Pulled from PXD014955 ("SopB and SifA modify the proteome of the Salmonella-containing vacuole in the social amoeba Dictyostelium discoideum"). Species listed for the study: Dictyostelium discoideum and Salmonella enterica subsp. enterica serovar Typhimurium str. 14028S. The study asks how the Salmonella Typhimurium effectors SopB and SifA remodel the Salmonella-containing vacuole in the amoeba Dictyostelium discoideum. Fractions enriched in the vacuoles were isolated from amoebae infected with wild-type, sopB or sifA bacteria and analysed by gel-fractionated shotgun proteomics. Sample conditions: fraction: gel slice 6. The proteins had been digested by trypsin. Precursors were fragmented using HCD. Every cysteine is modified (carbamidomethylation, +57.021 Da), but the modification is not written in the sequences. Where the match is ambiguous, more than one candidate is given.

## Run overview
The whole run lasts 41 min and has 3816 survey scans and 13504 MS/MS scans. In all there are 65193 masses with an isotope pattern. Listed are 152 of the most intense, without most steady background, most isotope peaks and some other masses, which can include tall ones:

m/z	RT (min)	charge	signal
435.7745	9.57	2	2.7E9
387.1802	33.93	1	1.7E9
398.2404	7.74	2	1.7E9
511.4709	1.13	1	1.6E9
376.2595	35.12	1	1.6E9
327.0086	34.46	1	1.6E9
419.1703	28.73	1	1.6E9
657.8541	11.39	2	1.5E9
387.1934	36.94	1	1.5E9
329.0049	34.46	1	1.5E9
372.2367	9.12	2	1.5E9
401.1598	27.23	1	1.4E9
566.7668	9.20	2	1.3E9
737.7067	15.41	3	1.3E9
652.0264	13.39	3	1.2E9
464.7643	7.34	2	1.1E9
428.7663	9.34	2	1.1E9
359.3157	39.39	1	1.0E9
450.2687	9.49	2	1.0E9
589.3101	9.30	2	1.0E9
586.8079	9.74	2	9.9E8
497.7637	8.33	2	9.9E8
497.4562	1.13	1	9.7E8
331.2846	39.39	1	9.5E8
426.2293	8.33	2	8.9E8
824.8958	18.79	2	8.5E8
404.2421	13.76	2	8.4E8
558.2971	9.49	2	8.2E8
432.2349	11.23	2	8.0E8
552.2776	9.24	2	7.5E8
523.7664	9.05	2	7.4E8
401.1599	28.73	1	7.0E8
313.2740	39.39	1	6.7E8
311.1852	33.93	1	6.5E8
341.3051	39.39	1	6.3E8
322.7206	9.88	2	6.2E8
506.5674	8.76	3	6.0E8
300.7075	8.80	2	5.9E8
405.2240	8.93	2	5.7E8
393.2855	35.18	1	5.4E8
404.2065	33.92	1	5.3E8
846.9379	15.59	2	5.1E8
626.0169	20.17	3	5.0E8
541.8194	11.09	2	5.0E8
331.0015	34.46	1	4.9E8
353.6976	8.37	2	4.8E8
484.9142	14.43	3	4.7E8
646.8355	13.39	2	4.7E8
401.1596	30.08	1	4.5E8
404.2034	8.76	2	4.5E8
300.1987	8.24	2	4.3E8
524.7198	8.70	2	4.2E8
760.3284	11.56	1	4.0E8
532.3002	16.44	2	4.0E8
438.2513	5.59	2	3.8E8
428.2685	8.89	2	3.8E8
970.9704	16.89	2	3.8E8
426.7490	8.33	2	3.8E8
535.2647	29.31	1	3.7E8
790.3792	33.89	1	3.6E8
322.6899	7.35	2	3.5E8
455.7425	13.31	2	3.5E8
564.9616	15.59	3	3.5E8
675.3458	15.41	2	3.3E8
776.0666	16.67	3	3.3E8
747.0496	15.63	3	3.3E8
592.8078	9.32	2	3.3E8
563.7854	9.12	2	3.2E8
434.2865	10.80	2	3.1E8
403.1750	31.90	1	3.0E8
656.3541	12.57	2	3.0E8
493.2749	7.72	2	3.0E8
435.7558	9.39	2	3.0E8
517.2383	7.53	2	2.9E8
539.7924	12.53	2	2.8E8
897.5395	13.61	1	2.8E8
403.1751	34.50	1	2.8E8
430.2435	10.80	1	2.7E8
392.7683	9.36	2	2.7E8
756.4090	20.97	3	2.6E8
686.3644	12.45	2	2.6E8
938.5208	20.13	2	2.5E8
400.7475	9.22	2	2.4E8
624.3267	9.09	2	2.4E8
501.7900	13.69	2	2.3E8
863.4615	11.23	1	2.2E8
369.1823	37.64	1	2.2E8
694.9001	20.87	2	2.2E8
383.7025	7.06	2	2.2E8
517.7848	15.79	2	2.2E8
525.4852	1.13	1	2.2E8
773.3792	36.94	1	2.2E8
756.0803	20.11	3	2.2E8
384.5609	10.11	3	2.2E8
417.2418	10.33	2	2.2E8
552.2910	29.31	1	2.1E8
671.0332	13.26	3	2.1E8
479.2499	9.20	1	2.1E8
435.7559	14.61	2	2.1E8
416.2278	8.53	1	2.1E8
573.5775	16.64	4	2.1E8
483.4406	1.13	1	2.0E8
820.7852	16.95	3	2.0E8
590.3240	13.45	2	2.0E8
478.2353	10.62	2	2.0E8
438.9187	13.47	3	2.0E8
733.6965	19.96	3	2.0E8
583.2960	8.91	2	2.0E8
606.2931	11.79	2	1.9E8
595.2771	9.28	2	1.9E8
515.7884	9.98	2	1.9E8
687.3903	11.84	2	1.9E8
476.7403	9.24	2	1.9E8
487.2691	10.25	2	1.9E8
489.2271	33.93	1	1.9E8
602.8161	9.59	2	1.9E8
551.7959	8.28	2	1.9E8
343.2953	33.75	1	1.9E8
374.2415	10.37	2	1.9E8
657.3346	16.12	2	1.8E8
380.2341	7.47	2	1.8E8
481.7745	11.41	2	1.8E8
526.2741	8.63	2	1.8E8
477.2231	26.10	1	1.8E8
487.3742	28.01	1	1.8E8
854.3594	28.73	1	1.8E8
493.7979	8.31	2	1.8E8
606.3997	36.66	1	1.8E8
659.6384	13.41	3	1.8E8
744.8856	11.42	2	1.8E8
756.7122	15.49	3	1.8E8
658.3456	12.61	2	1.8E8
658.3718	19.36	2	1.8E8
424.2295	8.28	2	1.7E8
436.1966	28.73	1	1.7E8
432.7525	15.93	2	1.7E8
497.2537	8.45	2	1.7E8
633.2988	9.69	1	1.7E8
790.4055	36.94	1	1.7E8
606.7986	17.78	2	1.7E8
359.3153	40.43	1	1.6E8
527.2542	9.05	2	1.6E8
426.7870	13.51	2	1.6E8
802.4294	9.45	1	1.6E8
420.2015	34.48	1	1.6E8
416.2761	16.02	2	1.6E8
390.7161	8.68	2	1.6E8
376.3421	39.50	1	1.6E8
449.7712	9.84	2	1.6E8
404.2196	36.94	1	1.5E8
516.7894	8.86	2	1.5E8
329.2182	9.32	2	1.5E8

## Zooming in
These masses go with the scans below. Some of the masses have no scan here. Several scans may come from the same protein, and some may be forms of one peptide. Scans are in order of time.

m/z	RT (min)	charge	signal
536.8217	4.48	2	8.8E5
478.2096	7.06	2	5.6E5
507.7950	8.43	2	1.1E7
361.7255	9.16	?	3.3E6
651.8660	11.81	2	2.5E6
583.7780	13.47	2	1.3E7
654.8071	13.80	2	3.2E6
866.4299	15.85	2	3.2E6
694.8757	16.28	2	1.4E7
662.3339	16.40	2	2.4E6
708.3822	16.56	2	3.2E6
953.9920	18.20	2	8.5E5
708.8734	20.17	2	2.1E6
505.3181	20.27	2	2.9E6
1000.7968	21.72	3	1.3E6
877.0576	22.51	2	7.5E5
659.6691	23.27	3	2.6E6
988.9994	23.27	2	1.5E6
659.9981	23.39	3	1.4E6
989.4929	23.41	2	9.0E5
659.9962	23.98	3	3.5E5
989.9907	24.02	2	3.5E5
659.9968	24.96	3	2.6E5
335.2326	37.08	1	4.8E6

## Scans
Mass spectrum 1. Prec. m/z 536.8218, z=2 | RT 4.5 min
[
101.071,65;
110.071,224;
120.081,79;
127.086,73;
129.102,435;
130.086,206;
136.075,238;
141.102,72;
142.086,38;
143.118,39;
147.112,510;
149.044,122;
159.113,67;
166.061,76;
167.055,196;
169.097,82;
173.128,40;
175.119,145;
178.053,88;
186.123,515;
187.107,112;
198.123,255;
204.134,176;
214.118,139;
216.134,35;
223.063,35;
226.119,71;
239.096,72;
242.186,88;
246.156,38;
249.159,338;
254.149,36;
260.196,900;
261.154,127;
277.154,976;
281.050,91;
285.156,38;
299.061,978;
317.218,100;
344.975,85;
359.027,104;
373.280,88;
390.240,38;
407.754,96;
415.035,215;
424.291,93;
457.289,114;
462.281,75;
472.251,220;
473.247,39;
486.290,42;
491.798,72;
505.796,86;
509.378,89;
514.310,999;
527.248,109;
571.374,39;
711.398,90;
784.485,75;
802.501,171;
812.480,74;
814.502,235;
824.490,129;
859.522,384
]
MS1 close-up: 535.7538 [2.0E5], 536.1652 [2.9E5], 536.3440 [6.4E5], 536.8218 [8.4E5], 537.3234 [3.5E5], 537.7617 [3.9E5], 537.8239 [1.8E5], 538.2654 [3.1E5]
Assignments: none
Peptide matches: no peptide assigned

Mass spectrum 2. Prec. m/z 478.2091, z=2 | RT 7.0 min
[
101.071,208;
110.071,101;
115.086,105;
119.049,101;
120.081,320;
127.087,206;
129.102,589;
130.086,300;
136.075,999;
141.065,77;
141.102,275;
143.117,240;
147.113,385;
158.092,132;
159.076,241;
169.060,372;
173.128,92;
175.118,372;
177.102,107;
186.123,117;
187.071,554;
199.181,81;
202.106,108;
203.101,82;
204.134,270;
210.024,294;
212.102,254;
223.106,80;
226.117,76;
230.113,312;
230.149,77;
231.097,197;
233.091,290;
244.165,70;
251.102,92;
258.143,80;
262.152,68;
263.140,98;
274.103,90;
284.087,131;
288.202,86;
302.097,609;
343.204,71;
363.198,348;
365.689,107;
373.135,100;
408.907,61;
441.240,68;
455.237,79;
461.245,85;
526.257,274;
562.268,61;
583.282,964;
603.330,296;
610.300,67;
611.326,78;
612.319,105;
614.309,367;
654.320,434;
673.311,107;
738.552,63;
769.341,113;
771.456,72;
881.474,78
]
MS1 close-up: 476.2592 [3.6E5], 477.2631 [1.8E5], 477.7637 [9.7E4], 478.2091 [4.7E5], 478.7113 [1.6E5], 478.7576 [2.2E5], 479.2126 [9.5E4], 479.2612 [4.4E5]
Assignments: 175.118 y1 +R, 262.152 y2 +S, 363.198 y3 +T, 526.257 y4 +Y, 583.282 y5 +G, 654.320 y6 +A, 769.341 y7 +D, 187.071 b2 +[Formyl]-SA, 302.097 b3 +D, 373.135 b4 +A, 158.092 y1-NH3, 169.060 b2-H2O, 284.087 b3-H2O, 159.076 a2, 274.103 a3, 136.075 immonium Y
Peptide matches:
1. [Formyl]-SADAGYTSR [likely]
2. S[Formyl]ADAGYTSR [unlikely]
These differ only in where the modification sits.
Protein: Isovaleryl-CoA dehydrogenase, mitochondrial (ivdA, Q54W88)

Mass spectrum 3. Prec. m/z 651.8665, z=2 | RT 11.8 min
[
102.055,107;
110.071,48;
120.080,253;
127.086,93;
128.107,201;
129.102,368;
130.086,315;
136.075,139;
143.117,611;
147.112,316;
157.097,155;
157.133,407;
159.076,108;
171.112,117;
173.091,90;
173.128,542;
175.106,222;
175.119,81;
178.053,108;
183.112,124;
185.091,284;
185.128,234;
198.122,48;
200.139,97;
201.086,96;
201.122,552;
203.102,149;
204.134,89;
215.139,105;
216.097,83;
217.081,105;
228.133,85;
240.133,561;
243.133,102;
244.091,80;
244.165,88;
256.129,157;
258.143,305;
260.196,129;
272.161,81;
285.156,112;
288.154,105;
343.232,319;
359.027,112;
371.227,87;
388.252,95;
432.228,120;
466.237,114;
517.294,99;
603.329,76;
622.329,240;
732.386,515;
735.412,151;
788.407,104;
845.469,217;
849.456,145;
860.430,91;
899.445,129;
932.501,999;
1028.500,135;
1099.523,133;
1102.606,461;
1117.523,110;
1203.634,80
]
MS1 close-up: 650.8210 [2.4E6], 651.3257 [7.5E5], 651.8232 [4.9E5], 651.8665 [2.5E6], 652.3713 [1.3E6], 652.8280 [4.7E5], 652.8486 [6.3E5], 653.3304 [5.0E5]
Assignments: 147.112 y1 +K, 260.196 y2 +L, 388.252 y3 +Q, 517.294 y4 +E, 732.386 y6 +SQ, 845.469 y7 +L, 932.501 y8 +S, 1102.606 y10 +GI, 201.122 b2 +VT, 258.143 b3 +G, 371.227 b4 +I, 129.102 y1-H2O, 130.086 y1-NH3, 183.112 b2-H2O, 240.133 b3-H2O, 173.128 a2, 343.232 a4, 143.117 internal GI-CO, 159.076 internal TG, 171.112 internal GI, 216.097 internal SQ, 272.161 internal TGI, 288.154 internal SLS, 102.055 immonium E
Peptide matches:
1. VTGISLSQEQLK [confident]
Protein: Cyclopropane fatty acid synthase (DDB_G0283847, Q54QG2)

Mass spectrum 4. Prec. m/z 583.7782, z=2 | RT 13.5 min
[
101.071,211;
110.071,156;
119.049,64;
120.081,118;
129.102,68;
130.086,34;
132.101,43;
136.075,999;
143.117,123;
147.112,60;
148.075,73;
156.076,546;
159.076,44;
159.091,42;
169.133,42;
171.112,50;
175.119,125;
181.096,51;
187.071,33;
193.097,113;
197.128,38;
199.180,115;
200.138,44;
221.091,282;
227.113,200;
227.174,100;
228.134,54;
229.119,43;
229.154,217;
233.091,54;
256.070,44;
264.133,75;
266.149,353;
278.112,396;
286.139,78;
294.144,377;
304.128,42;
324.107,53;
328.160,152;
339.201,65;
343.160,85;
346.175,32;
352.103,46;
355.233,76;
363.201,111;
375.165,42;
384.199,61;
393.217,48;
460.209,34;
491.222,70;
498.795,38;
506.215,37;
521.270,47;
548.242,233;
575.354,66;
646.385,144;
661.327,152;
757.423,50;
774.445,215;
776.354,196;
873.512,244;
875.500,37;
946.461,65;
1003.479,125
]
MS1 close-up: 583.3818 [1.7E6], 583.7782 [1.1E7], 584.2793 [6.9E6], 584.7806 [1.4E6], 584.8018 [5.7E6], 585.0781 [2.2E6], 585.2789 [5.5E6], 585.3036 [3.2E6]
Assignments: 156.076 y1 +H, 227.113 y2 +A, 328.160 y3 +T, 491.222 y4 +Y, 548.242 y5 +G, 661.327 y6 +L, 776.354 y7 +D, 946.461 y9 +GL, 1003.479 y10 +G, 221.091 b2 +YG, 278.112 b3 +G, 193.097 a2, 143.117 internal GL-CO, 171.112 internal GL, 228.134 internal GGL, 229.119 internal LD, 286.139 internal GLD, 343.160 internal GGLD, 110.071 immonium H, 136.075 immonium Y
Peptide matches:
1. YGGLDLGYTAH [confident]
Protein: Isovaleryl-CoA dehydrogenase, mitochondrial (ivdA, Q54W88)

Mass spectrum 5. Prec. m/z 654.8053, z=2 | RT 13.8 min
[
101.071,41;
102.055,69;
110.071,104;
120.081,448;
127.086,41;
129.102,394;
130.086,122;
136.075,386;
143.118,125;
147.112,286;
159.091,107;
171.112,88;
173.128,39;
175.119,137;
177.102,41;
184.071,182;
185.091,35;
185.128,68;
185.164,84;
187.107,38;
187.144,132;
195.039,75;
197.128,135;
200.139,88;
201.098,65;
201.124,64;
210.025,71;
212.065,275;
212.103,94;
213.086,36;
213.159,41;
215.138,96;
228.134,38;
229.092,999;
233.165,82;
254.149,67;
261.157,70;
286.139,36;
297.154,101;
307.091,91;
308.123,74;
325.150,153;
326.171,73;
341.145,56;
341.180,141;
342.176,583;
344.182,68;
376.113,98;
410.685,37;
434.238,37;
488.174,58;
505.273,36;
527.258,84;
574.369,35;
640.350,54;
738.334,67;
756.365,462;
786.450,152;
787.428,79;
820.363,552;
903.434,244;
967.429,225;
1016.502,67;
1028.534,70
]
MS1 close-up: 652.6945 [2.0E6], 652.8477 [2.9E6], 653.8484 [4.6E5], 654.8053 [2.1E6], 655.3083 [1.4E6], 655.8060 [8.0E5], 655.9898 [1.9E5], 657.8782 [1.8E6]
Assignments: 147.112 y1 +K, 820.363 y6, 410.685 y6(2+), 967.429 y7 +F, 229.092 b2 +NN, 342.176 b3 +L, 129.102 y1-H2O, 130.086 y1-NH3, 756.365 y6-CH4SO, 903.434 y7-CH4SO, 212.065 b2-NH3, 325.150 b3-NH3, 201.098 a2, 200.139 internal NL-CO, 212.103 internal PN, 228.134 internal NL, 233.165 internal LF-CO, 261.157 internal LF, 341.145 internal PNE, 102.055 immonium E, 120.081 immonium F, 159.091 immonium W
Peptide matches:
1. NNLFPNEM[Oxidation]WK [likely]
Protein: Isovaleryl-CoA dehydrogenase, mitochondrial (ivdA, Q54W88), if the peptide is right

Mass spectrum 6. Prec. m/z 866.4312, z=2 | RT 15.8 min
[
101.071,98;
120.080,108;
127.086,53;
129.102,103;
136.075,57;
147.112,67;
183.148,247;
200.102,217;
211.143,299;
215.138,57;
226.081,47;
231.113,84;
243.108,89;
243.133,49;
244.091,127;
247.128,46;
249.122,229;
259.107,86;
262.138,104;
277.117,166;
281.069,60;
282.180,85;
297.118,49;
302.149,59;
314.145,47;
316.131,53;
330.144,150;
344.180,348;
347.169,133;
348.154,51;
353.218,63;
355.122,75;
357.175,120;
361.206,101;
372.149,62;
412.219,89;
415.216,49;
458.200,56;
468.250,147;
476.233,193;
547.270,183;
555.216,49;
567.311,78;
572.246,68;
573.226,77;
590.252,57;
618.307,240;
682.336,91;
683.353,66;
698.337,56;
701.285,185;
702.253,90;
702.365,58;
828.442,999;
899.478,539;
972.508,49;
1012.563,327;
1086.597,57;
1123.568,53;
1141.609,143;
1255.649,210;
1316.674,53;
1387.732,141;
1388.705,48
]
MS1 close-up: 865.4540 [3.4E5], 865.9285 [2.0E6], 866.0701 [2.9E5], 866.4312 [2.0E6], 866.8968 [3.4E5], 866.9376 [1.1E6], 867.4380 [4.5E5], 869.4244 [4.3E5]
Assignments: 147.112 y1 +K, 262.138 y2 +D, 361.206 y3 +V, 476.233 y4 +D, 547.270 y5 +A, 618.307 y6 +A, 828.442 y8 +PI, 899.478 y9 +A, 1012.563 y10 +L, 1141.609 y11 +E, 277.117 b2 +EF, 348.154 b3 +A, 590.252 b5 +QN, 129.102 y1-H2O, 344.180 y3-NH3, 683.353 y13-H2O(2+), 259.107 b2-H2O, 330.144 b3-H2O, 458.200 b4-H2O, 572.246 b5-H2O, 573.226 b5-NH3, 701.285 b6-H2O, 249.122 a2, 183.148 internal PI-CO, 200.102 internal AQ, 211.143 internal PI, 215.138 internal EL-CO, 226.081 internal NE-H2O, 243.108 internal QN, 243.133 internal EL, 244.091 internal NE, 282.180 internal LAP, 314.145 internal AQN, 347.169 internal FAQ, 353.218 internal APIA, 357.175 internal NEL, 372.149 internal QNE, 567.311 internal PIAADV, 101.071 immonium Q, 120.080 immonium F
Peptide matches:
1. EFAQNELAPIAADVDK as its M+1 isotope [confident]
Protein: Isovaleryl-CoA dehydrogenase, mitochondrial (ivdA, Q54W88)

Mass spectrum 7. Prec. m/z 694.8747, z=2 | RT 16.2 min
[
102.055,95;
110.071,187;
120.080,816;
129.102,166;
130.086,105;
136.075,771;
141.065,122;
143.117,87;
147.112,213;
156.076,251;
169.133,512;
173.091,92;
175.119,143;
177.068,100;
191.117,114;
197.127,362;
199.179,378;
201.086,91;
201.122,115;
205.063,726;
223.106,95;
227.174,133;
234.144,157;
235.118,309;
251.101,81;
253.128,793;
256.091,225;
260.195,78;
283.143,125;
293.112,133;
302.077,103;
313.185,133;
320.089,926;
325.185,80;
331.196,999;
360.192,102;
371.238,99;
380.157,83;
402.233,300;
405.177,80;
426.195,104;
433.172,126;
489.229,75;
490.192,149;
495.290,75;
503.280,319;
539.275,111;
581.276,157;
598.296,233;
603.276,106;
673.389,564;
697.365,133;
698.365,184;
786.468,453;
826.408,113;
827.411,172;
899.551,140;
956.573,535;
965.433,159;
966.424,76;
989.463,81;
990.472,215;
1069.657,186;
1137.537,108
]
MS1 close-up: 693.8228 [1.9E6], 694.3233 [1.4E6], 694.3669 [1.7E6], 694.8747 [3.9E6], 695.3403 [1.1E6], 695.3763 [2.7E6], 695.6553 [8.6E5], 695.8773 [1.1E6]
Assignments: 147.112 y1 +K, 234.144 y2 +S, 331.196 y3 +P, 402.233 y4 +A, 503.280 y5 +T, 673.389 y7 +GI, 786.468 y8 +L, 899.551 y9 +L, 956.573 y10 +G, 1069.657 y11 +L, 205.063 b2 +M[Oxidation]G, 320.089 b3 +D, 433.172 b4 +L, 490.192 b5 +G, 603.276 b6 +L, 129.102 y1-H2O, 130.086 y1-NH3, 313.185 y3-H2O, 141.065 b2-CH4SO, 256.091 b3-CH4SO, 302.077 b3-H2O, 426.195 b5-CH4SO, 177.068 a2, 405.177 a4, 173.091 internal TA, 199.179 internal LL-CO, 227.174 internal LL
Peptide matches:
1. M[Oxidation]GDLGLLGITAPSK [confident]
Protein: Isovaleryl-CoA dehydrogenase, mitochondrial (ivdA, Q54W88)

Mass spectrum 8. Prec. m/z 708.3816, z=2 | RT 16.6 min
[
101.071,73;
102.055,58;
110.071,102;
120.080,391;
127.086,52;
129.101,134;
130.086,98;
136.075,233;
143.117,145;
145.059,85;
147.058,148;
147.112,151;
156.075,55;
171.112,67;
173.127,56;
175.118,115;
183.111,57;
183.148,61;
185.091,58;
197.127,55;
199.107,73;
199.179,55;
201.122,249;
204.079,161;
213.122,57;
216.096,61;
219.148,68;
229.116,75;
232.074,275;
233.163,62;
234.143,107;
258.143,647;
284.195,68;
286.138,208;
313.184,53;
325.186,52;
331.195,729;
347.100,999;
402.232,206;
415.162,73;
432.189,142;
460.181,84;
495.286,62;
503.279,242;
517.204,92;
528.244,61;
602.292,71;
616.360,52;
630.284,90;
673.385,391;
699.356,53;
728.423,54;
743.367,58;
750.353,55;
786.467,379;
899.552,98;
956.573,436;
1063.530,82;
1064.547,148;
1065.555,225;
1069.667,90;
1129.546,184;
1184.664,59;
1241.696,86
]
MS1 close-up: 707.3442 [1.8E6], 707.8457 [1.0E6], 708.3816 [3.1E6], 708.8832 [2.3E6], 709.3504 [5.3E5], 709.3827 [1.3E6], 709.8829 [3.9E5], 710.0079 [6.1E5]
Compared with scan 7, the neutral mass is about 27.01 Da heavier. Recurring here: that scan's y2, y3, y4, y5, y7, y8, y9 and y10. Moved by the same mass: that scan's b2 to 232.074, b3 to 347.100, b4 to 460.181, b5 to 517.204, b6 to 630.284.
Assignments: 147.112 y1 +K, 234.143 y2 +S, 331.195 y3 +P, 402.232 y4 +A, 503.279 y5 +T, 616.360 y6 +I, 673.385 y7 +G, 786.467 y8 +L, 899.552 y9 +L, 956.573 y10 +G, 1241.696 y13 +GDL, 232.074 b2 +[Carbamyl]-MG, 347.100 b3 +D, 460.181 b4 +L, 517.204 b5 +G, 630.284 b6 +L, 743.367 b7 +L, 129.101 y1-H2O, 130.086 y1-NH3, 313.184 y3-H2O, 147.058 a1, 204.079 a2, 432.189 a4, 602.292 a6, 143.117 internal LG-CO, 171.112 internal LG, 185.091 internal PS, 201.122 internal DL-CO, 229.116 internal DL, 284.195 internal LGL, 286.138 internal GDL
Peptide matches:
1. [Carbamyl]-MGDLGLLGITAPSK [probable]
Protein: Isovaleryl-CoA dehydrogenase, mitochondrial (ivdA, Q54W88)

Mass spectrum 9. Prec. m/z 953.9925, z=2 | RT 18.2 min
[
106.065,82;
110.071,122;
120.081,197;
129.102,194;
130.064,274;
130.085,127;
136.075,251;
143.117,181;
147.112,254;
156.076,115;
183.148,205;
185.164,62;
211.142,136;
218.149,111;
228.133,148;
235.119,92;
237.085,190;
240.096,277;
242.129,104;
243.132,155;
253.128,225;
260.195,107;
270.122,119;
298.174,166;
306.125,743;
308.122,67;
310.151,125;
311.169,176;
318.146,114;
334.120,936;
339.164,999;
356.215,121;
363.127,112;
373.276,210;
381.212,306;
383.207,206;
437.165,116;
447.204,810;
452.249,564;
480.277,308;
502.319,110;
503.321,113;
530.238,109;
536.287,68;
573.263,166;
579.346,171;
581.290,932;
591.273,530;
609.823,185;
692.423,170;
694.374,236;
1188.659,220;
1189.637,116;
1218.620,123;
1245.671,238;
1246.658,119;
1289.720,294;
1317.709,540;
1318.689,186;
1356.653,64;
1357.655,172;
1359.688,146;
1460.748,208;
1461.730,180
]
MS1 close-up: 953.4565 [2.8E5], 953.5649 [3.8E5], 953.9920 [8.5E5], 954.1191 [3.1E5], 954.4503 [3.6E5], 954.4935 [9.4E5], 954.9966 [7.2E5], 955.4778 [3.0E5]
Assignments: 147.112 y1 +K, 218.149 y2 +A, 381.212 y3 +Y, 480.277 y4 +V, 579.346 y5 +V, 692.423 y6 +L, 1188.659 y11, 1245.671 y12 +G, 1460.748 y14 +TN, 334.120 b2 +M[Oxidation]W, 447.204 b3 +I, 129.102 y1-H2O, 130.085 y1-NH3, 270.122 b2-CH4SO, 383.207 b3-CH4SO, 530.238 b4-H2O, 306.125 a2, 136.075 immonium Y
Peptide matches:
1. M[Oxidation]WITNGPDANVLVVYAK [confident]
Protein: Isovaleryl-CoA dehydrogenase, mitochondrial (ivdA, Q54W88)

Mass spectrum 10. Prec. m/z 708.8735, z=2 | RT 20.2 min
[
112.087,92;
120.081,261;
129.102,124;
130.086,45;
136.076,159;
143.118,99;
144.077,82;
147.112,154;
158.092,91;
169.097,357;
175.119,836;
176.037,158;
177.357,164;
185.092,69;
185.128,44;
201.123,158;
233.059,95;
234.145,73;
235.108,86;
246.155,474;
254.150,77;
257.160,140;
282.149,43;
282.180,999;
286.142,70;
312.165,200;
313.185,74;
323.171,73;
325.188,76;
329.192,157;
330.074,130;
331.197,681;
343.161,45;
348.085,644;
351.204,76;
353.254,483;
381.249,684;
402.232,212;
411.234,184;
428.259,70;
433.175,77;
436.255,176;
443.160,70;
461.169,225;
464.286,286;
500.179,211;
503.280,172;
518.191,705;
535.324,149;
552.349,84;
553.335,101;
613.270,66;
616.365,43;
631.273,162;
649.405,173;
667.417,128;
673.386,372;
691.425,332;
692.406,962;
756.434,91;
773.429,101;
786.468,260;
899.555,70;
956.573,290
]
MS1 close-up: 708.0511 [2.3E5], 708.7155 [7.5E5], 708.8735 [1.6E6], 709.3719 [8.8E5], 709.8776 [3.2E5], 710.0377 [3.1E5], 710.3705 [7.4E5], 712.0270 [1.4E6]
Compared with scan 7, the neutral mass is about 28.00 Da heavier. Recurring here: scan 7's y2, y3, y4, y5, y7, y8, y9 and y10. Moved by the same mass: that scan's b2 to 233.059, b3 to 348.085, b4 to 461.169, b5 to 518.191, b6 to 631.273.
Assignments: 147.112 y1 +K, 234.145 y2 +S, 331.197 y3 +P, 402.232 y4 +A, 503.280 y5 +T, 616.365 y6 +I, 673.386 y7 +G, 786.468 y8 +L, 899.555 y9 +L, 956.573 y10 +G, 176.037 b1 +[Formyl]-M[Oxidation], 233.059 b2 +G, 348.085 b3 +D, 461.169 b4 +L, 518.191 b5 +G, 631.273 b6 +L, 129.102 y1-H2O, 130.086 y1-NH3, 313.185 y3-H2O, 330.074 b3-H2O, 443.160 b4-H2O, 500.179 b5-H2O, 433.175 a4, 286.142 internal GDL, 343.161 internal GDLG
Peptide matches:
1. [Formyl]-M[Oxidation]GDLGLLGITAPSK [probable]
Protein: Isovaleryl-CoA dehydrogenase, mitochondrial (ivdA, Q54W88)

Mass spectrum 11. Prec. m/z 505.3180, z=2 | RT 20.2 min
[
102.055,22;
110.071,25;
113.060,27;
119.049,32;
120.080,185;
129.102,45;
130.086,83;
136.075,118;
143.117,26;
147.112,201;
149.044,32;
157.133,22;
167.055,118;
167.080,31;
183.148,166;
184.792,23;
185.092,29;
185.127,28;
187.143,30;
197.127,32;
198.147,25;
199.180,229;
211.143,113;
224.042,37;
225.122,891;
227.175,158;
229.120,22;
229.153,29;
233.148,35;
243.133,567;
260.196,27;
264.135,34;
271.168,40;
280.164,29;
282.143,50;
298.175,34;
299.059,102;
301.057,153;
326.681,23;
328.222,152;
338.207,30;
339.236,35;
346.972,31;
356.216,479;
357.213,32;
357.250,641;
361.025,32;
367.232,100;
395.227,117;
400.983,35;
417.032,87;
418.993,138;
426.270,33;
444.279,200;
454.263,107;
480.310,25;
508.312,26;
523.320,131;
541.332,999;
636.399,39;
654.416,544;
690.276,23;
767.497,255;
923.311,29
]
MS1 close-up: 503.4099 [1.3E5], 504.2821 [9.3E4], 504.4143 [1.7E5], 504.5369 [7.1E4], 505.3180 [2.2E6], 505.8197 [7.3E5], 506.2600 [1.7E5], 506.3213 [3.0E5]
Assignments: 147.112 y1 +K, 260.196 y2 +I, 357.250 y3 +P, 444.279 y4 +S, 541.332 y5 +P, 271.168 y5(2+), 654.416 y6 +L, 767.497 y7 +L, 243.133 b2 +[Acetyl]-SL, 356.216 b3 +L, 129.102 y1-H2O, 130.086 y1-NH3, 339.236 y3-H2O, 426.270 y4-H2O, 523.320 y5-H2O, 636.399 y6-H2O, 225.122 b2-H2O, 338.207 b3-H2O, 102.055 a1, 328.222 a3, 167.080 internal PS-H2O, 183.148 internal LP-CO, 185.092 internal PS, 199.180 internal LL-CO, 211.143 internal LP, 227.175 internal LL, 264.135 internal PSP-H2O, 280.164 internal LPS-H2O, 282.143 internal PSP, 298.175 internal LPS, 395.227 internal LPSP
Peptide matches:
1. [Acetyl]-SLLLPSPIK [confident]
Protein: Cyclopropane fatty acid synthase (DDB_G0283847, Q54QG2)

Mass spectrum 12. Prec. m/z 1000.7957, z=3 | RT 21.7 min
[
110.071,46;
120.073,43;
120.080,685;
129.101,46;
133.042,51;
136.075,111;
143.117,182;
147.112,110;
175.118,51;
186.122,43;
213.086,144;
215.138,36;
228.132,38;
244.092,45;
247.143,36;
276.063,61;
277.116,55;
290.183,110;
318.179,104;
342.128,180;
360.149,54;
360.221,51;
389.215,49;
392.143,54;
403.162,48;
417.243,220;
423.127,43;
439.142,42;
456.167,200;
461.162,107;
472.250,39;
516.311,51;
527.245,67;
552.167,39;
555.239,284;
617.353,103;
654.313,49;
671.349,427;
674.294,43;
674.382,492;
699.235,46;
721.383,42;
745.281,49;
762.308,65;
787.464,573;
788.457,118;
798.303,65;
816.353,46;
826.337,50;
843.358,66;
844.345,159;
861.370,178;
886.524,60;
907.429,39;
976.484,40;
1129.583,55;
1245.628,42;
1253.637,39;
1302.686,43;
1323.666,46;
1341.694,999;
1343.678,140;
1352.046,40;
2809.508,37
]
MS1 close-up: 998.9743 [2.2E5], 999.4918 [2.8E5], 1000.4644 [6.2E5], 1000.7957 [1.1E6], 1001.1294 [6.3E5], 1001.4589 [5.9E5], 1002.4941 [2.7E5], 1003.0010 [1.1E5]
Assignments: 147.112 y1 +K, 360.221 y4 +GGV, 417.243 y5 +G, 516.311 y6 +V, 617.353 y7 +T, 674.382 y8 +G, 787.464 y9 +L, 886.524 y10 +V, 1341.694 y14, 671.349 y14(2+), 360.149 b4, 762.308 b7 +CEL, 861.370 b8 +V, 129.101 y1-H2O, 745.281 b7-NH3, 843.358 b8-H2O, 844.345 b8-NH3, 213.086 internal PD, 244.092 internal EN, 247.143 internal VF, 276.063 internal DC, 277.116 internal FE, 342.128 internal PDE, 392.143 internal FED, 403.162 internal CEL, 423.127 internal DCF, 456.167 internal PDEN, 555.239 internal PDENV, 120.080 immonium F, 133.042 immonium C(cam)
Peptide matches:
1. GSNTCELVFEDCFVPDENVLGTVGGGVK as its M+1 isotope [probable]
Protein: Isovaleryl-CoA dehydrogenase, mitochondrial (ivdA, Q54W88)

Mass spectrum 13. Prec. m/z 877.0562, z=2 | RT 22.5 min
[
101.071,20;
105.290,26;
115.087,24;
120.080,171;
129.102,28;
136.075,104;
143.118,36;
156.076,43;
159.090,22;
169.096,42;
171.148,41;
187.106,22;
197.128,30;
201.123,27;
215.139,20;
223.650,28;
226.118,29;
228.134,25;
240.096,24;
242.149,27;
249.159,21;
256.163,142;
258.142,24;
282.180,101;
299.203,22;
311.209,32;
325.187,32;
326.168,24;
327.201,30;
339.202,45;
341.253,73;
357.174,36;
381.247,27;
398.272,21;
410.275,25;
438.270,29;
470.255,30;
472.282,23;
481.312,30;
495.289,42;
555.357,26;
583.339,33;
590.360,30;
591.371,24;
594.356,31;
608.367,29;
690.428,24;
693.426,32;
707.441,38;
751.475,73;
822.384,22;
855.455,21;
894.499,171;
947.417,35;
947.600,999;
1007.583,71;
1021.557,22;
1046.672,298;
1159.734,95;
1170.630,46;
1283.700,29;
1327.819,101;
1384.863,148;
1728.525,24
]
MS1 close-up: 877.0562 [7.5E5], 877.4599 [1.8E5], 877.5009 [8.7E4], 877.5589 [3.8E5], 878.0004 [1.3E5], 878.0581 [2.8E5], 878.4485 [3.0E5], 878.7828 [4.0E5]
Assignments: 555.357 y5, 751.475 y7 +PV, 947.600 y9 +PV, 1046.672 y10 +V, 1159.734 y11 +I, 1384.863 y14 +GPA, 256.163 b3 +VVG, 594.356 b7, 707.441 b8 +I, 171.148 a2, 169.096 internal PA, 197.128 internal VP, 226.118 internal GPA, 228.134 internal GLG, 282.180 internal PAI, 325.187 internal GLGP, 327.201 internal VGLG, 339.202 internal LGPA, 381.247 internal PAIV
Peptide matches:
1. VVGLGPAIVPVPVPLIGR [probable]
Protein: AB hydrolase-1 domain-containing protein (DDB_G0292774, Q54CT5)

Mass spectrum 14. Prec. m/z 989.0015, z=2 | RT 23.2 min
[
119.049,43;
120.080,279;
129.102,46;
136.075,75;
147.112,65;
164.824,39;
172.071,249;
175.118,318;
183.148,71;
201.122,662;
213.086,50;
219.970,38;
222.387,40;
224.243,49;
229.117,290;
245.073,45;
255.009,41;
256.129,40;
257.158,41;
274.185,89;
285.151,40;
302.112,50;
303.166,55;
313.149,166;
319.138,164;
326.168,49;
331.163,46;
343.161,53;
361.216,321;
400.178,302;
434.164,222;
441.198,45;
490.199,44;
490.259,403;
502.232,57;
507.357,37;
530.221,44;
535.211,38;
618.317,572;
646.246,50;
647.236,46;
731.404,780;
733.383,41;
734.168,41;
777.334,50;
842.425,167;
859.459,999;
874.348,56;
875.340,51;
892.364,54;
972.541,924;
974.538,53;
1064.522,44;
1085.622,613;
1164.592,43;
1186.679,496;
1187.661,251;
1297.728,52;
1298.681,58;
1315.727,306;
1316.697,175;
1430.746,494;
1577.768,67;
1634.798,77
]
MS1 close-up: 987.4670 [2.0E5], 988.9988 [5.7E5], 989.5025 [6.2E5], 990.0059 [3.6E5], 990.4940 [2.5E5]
Assignments: 175.118 y1 +R, 274.185 y2 +V, 361.216 y3 +S, 490.259 y4 +E, 618.317 y5 +Q, 731.404 y6 +L, 859.459 y7 +Q, 972.541 y8 +L, 1085.622 y9 +L, 1186.679 y10 +T, 1315.727 y11 +E, 1430.746 y12 +D, 229.117 b2 +DI, 343.161 b3 +N, 400.178 b4 +G, 892.364 b8, 257.158 y2-NH3, 842.425 y7-NH3, 1297.728 y11-H2O, 1298.681 y11-NH3, 530.221 b5-NH3, 874.348 b8-H2O, 875.340 b8-NH3, 201.122 a2, 172.071 internal NG, 245.073 internal DE, 319.138 internal NGF, 434.164 internal NGFD, 120.080 immonium F
Peptide matches:
1. DINGFDETLLQLQESVR [confident]
Protein: Isovaleryl-CoA dehydrogenase, mitochondrial (ivdA, Q54W88)

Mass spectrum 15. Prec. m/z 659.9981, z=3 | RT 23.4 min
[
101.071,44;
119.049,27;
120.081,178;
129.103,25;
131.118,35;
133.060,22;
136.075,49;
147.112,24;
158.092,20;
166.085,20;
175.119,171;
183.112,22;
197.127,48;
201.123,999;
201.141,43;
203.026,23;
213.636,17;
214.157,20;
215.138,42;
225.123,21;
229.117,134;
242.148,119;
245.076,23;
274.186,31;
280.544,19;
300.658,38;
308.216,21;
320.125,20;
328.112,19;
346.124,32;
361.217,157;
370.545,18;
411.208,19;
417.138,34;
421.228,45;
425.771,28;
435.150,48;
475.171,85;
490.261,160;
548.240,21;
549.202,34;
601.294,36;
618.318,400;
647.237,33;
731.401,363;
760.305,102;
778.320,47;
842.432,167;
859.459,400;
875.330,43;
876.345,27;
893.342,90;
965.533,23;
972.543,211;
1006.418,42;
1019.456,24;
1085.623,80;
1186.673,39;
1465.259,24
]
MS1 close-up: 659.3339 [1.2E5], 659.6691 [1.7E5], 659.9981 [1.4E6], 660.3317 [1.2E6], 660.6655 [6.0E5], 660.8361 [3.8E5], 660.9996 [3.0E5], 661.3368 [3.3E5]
Against scan 14, this peptide measures about 0.98 Da heavier. The peaks in common include that scan's y3, y4, y5, y6, y7, y8, y9 and y10. Moved by the same mass: that scan's b8 to 893.342.
Assignments: 175.119 y1 +R, 274.186 y2 +V, 361.217 y3 +S, 490.261 y4 +E, 618.318 y5 +Q, 731.401 y6 +L, 859.459 y7 +Q, 972.543 y8 +L, 1085.623 y9 +L, 1186.673 y10 +T, 229.117 b2 +DI, 893.342 b8, 158.092 y1-NH3, 601.294 y5-NH3, 300.658 y5-H2O(2+), 842.432 y7-NH3, 421.228 y7-H2O(2+), 875.330 b8-H2O, 201.123 a2, 197.127 internal TL-H2O, 215.138 internal TL, 242.148 internal LQ, 245.076 internal DE, 320.125 internal N[Deamidated]GF, 328.112 internal DET-H2O, 346.124 internal DET, 435.150 internal N[Deamidated]GFD, 101.071 immonium Q, 120.081 immonium F
Peptide matches:
1. DIN[Deamidated]GFDETLLQLQESVR [probable]
Protein: Isovaleryl-CoA dehydrogenase, mitochondrial (ivdA, Q54W88)

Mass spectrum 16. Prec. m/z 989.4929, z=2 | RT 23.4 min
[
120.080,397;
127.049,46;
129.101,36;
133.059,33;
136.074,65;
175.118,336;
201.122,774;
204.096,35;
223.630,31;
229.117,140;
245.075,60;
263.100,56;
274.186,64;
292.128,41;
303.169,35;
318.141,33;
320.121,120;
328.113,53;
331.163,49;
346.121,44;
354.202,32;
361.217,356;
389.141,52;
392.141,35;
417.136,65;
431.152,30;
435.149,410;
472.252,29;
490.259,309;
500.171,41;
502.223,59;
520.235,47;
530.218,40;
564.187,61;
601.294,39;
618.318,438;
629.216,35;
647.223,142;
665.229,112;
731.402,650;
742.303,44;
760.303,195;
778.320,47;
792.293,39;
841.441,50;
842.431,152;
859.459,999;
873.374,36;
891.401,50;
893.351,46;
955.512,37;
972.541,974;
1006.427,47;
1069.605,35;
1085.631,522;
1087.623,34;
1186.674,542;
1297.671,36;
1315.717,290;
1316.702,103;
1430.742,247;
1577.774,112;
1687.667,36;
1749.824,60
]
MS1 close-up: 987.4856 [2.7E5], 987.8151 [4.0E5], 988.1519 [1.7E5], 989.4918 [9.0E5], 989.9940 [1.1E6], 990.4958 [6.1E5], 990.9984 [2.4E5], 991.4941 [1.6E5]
The same neutral mass as scan 15, in a different charge state and at about the same time. Recurring here: scan 15's y3, y4, y5, y6, y7, y8, y9 and y10.
Assignments: 175.118 y1 +R, 274.186 y2 +V, 361.217 y3 +S, 490.259 y4 +E, 618.318 y5 +Q, 731.402 y6 +L, 859.459 y7 +Q, 972.541 y8 +L, 1085.631 y9 +L, 1186.674 y10 +T, 1315.717 y11 +E, 1430.742 y12 +D, 229.117 b2 +DI, 792.293 b7, 893.351 b8 +T, 1006.427 b9 +L, 472.252 y4-H2O, 601.294 y5-NH3, 841.441 y7-H2O, 842.431 y7-NH3, 955.512 y8-NH3, 530.218 b5-H2O, 201.122 a2, 245.075 internal DE, 263.100 internal FD, 320.121 internal N[Deamidated]GF, 328.113 internal DET-H2O, 346.121 internal DET, 392.141 internal FDE, 435.149 internal N[Deamidated]GFD, 120.080 immonium F
Peptide matches:
1. DIN[Deamidated]GFDETLLQLQESVR [confident]
Protein: Isovaleryl-CoA dehydrogenase, mitochondrial (ivdA, Q54W88)

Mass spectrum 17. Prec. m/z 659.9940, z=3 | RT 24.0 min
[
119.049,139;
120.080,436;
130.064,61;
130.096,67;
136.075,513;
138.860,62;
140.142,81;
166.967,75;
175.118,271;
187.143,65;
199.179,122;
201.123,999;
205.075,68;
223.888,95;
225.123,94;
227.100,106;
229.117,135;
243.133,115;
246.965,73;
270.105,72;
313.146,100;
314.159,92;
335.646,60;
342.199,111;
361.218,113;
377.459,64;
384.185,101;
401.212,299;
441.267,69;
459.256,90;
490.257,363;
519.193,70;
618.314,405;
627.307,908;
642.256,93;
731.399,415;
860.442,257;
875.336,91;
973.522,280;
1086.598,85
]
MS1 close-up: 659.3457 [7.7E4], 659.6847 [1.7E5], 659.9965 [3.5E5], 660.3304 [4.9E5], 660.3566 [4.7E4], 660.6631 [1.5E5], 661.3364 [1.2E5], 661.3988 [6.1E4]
The same neutral mass as scan 16, at another charge. A modification may sit on another residue here, which would move the fragments between the two sites. The peaks in common include scan 16's b2, y1, y3, y4, y5 and y6.
Assignments: 175.118 y1 +R, 361.218 y3 +SV, 490.257 y4 +E, 618.314 y5 +Q, 731.399 y6 +L, 860.442 y7 +Q[Deamidated], 973.522 y8 +L, 1086.598 y9 +L, 229.117 b2 +DI, 875.336 b8-NH3, 201.123 a2, 243.133 internal LQ[Deamidated], 120.080 immonium F
Peptide matches:
1. DINGFDETLLQ[Deamidated]LQESVR [confident]
Protein: Isovaleryl-CoA dehydrogenase, mitochondrial (ivdA, Q54W88)

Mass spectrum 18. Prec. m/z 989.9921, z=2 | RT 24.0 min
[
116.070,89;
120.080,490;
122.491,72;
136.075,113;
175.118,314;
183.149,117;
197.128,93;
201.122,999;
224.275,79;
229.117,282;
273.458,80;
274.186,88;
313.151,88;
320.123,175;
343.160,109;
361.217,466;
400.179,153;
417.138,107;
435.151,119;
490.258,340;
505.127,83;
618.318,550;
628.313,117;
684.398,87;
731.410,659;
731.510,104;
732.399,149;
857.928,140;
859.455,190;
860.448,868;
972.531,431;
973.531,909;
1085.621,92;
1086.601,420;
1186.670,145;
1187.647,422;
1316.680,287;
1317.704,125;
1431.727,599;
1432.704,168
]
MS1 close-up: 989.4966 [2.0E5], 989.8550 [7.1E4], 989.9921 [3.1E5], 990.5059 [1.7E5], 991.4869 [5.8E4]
Assignments: 175.118 y1 +R, 274.186 y2 +V, 361.217 y3 +S, 490.258 y4 +E, 618.318 y5 +Q, 731.410 y6 +L, 860.448 y7 +Q[Deamidated], 973.531 y8 +L, 1086.601 y9 +L, 1187.647 y10 +T, 1316.680 y11 +E, 1431.727 y12 +D, 229.117 b2 +DI, 343.160 b3 +N, 400.179 b4 +G, 201.122 a2, 320.123 internal GFD, 120.080 immonium F
Peptide matches:
1. DINGFDETLLQ[Deamidated]LQESVR as its M+1 isotope [probable]
Protein: Isovaleryl-CoA dehydrogenase, mitochondrial (ivdA, Q54W88)

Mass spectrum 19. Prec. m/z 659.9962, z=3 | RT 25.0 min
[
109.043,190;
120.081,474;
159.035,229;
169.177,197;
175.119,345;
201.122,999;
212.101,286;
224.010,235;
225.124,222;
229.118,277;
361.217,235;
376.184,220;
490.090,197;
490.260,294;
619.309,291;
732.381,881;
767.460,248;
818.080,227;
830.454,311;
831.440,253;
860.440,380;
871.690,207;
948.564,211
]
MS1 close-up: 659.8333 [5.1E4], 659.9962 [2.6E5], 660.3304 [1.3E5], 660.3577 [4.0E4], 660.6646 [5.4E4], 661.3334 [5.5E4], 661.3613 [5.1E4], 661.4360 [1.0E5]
Same neutral mass as scan 16, at another charge, but 2 min later. A modification may sit on another residue here, which would move the fragments between the two sites. The peaks in common include scan 16's b2, y1, y3 and y4.
Assignments: 175.119 y1 +R, 361.217 y3 +SV, 490.260 y4 +E, 619.309 y5 +Q[Deamidated], 732.381 y6 +L, 860.440 y7 +Q, 229.118 b2 +DI, 201.122 a2, 120.081 immonium F
Peptide matches:
1. DINGFDETLLQLQ[Deamidated]ESVR [probable]
Protein: Isovaleryl-CoA dehydrogenase, mitochondrial (ivdA, Q54W88)

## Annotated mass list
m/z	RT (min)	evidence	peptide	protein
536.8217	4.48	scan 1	no label	-
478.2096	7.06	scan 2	[Formyl]-SADAGYTSR (site uncertain)	ivdA
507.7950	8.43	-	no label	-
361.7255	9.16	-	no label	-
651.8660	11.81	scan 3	VTGISLSQEQLK	Cyclopropane fatty acid synthase (Q54QG2)
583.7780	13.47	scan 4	YGGLDLGYTAH	ivdA
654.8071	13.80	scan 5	NNLFPNEM[Oxidation]WK (uncertain)	ivdA, if the peptide is right
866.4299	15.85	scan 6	EFAQNELAPIAADVDK as its M+1 isotope	ivdA
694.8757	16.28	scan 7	M[Oxidation]GDLGLLGITAPSK	ivdA
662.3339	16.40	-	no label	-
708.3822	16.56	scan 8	[Carbamyl]-MGDLGLLGITAPSK	ivdA
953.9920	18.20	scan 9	M[Oxidation]WITNGPDANVLVVYAK	ivdA
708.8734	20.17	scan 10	[Formyl]-M[Oxidation]GDLGLLGITAPSK	ivdA
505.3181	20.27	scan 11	[Acetyl]-SLLLPSPIK	Cyclopropane fatty acid synthase (Q54QG2)
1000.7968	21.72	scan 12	GSNTCELVFEDCFVPDENVLGTVGGGVK as its M+1 isotope	ivdA
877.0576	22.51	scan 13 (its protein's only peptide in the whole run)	VVGLGPAIVPVPVPLIGR	AB hydrolase-1 domain-containing protein (Q54CT5) (rests on one peptide)
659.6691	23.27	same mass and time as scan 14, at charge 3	DINGFDETLLQLQESVR	ivdA
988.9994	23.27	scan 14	DINGFDETLLQLQESVR	ivdA
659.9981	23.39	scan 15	DIN[Deamidated]GFDETLLQLQESVR	ivdA
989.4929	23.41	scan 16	DIN[Deamidated]GFDETLLQLQESVR	ivdA
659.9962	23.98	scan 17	DINGFDETLLQ[Deamidated]LQESVR	ivdA
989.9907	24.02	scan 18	DINGFDETLLQ[Deamidated]LQESVR as its M+1 isotope	ivdA
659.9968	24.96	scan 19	DINGFDETLLQLQ[Deamidated]ESVR	ivdA
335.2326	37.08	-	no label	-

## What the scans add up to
- Scans 2, 4, 6, 7, 8, 9, 10, 12, 14, 15, 16, 17, 18 and 19: 7 peptides of Isovaleryl-CoA dehydrogenase, mitochondrial (ivdA, Q54W88). These scans cover residues 34-66, 78-102, 188-204, 239-266 and 338-346 of its 415 residues. Scan 5 may belong here too.
- Scans 3 and 11: 2 peptides of Cyclopropane fatty acid synthase (DDB_G0283847, Q54QG2). These scans cover residues 2-10 and 227-238 of its 430 residues.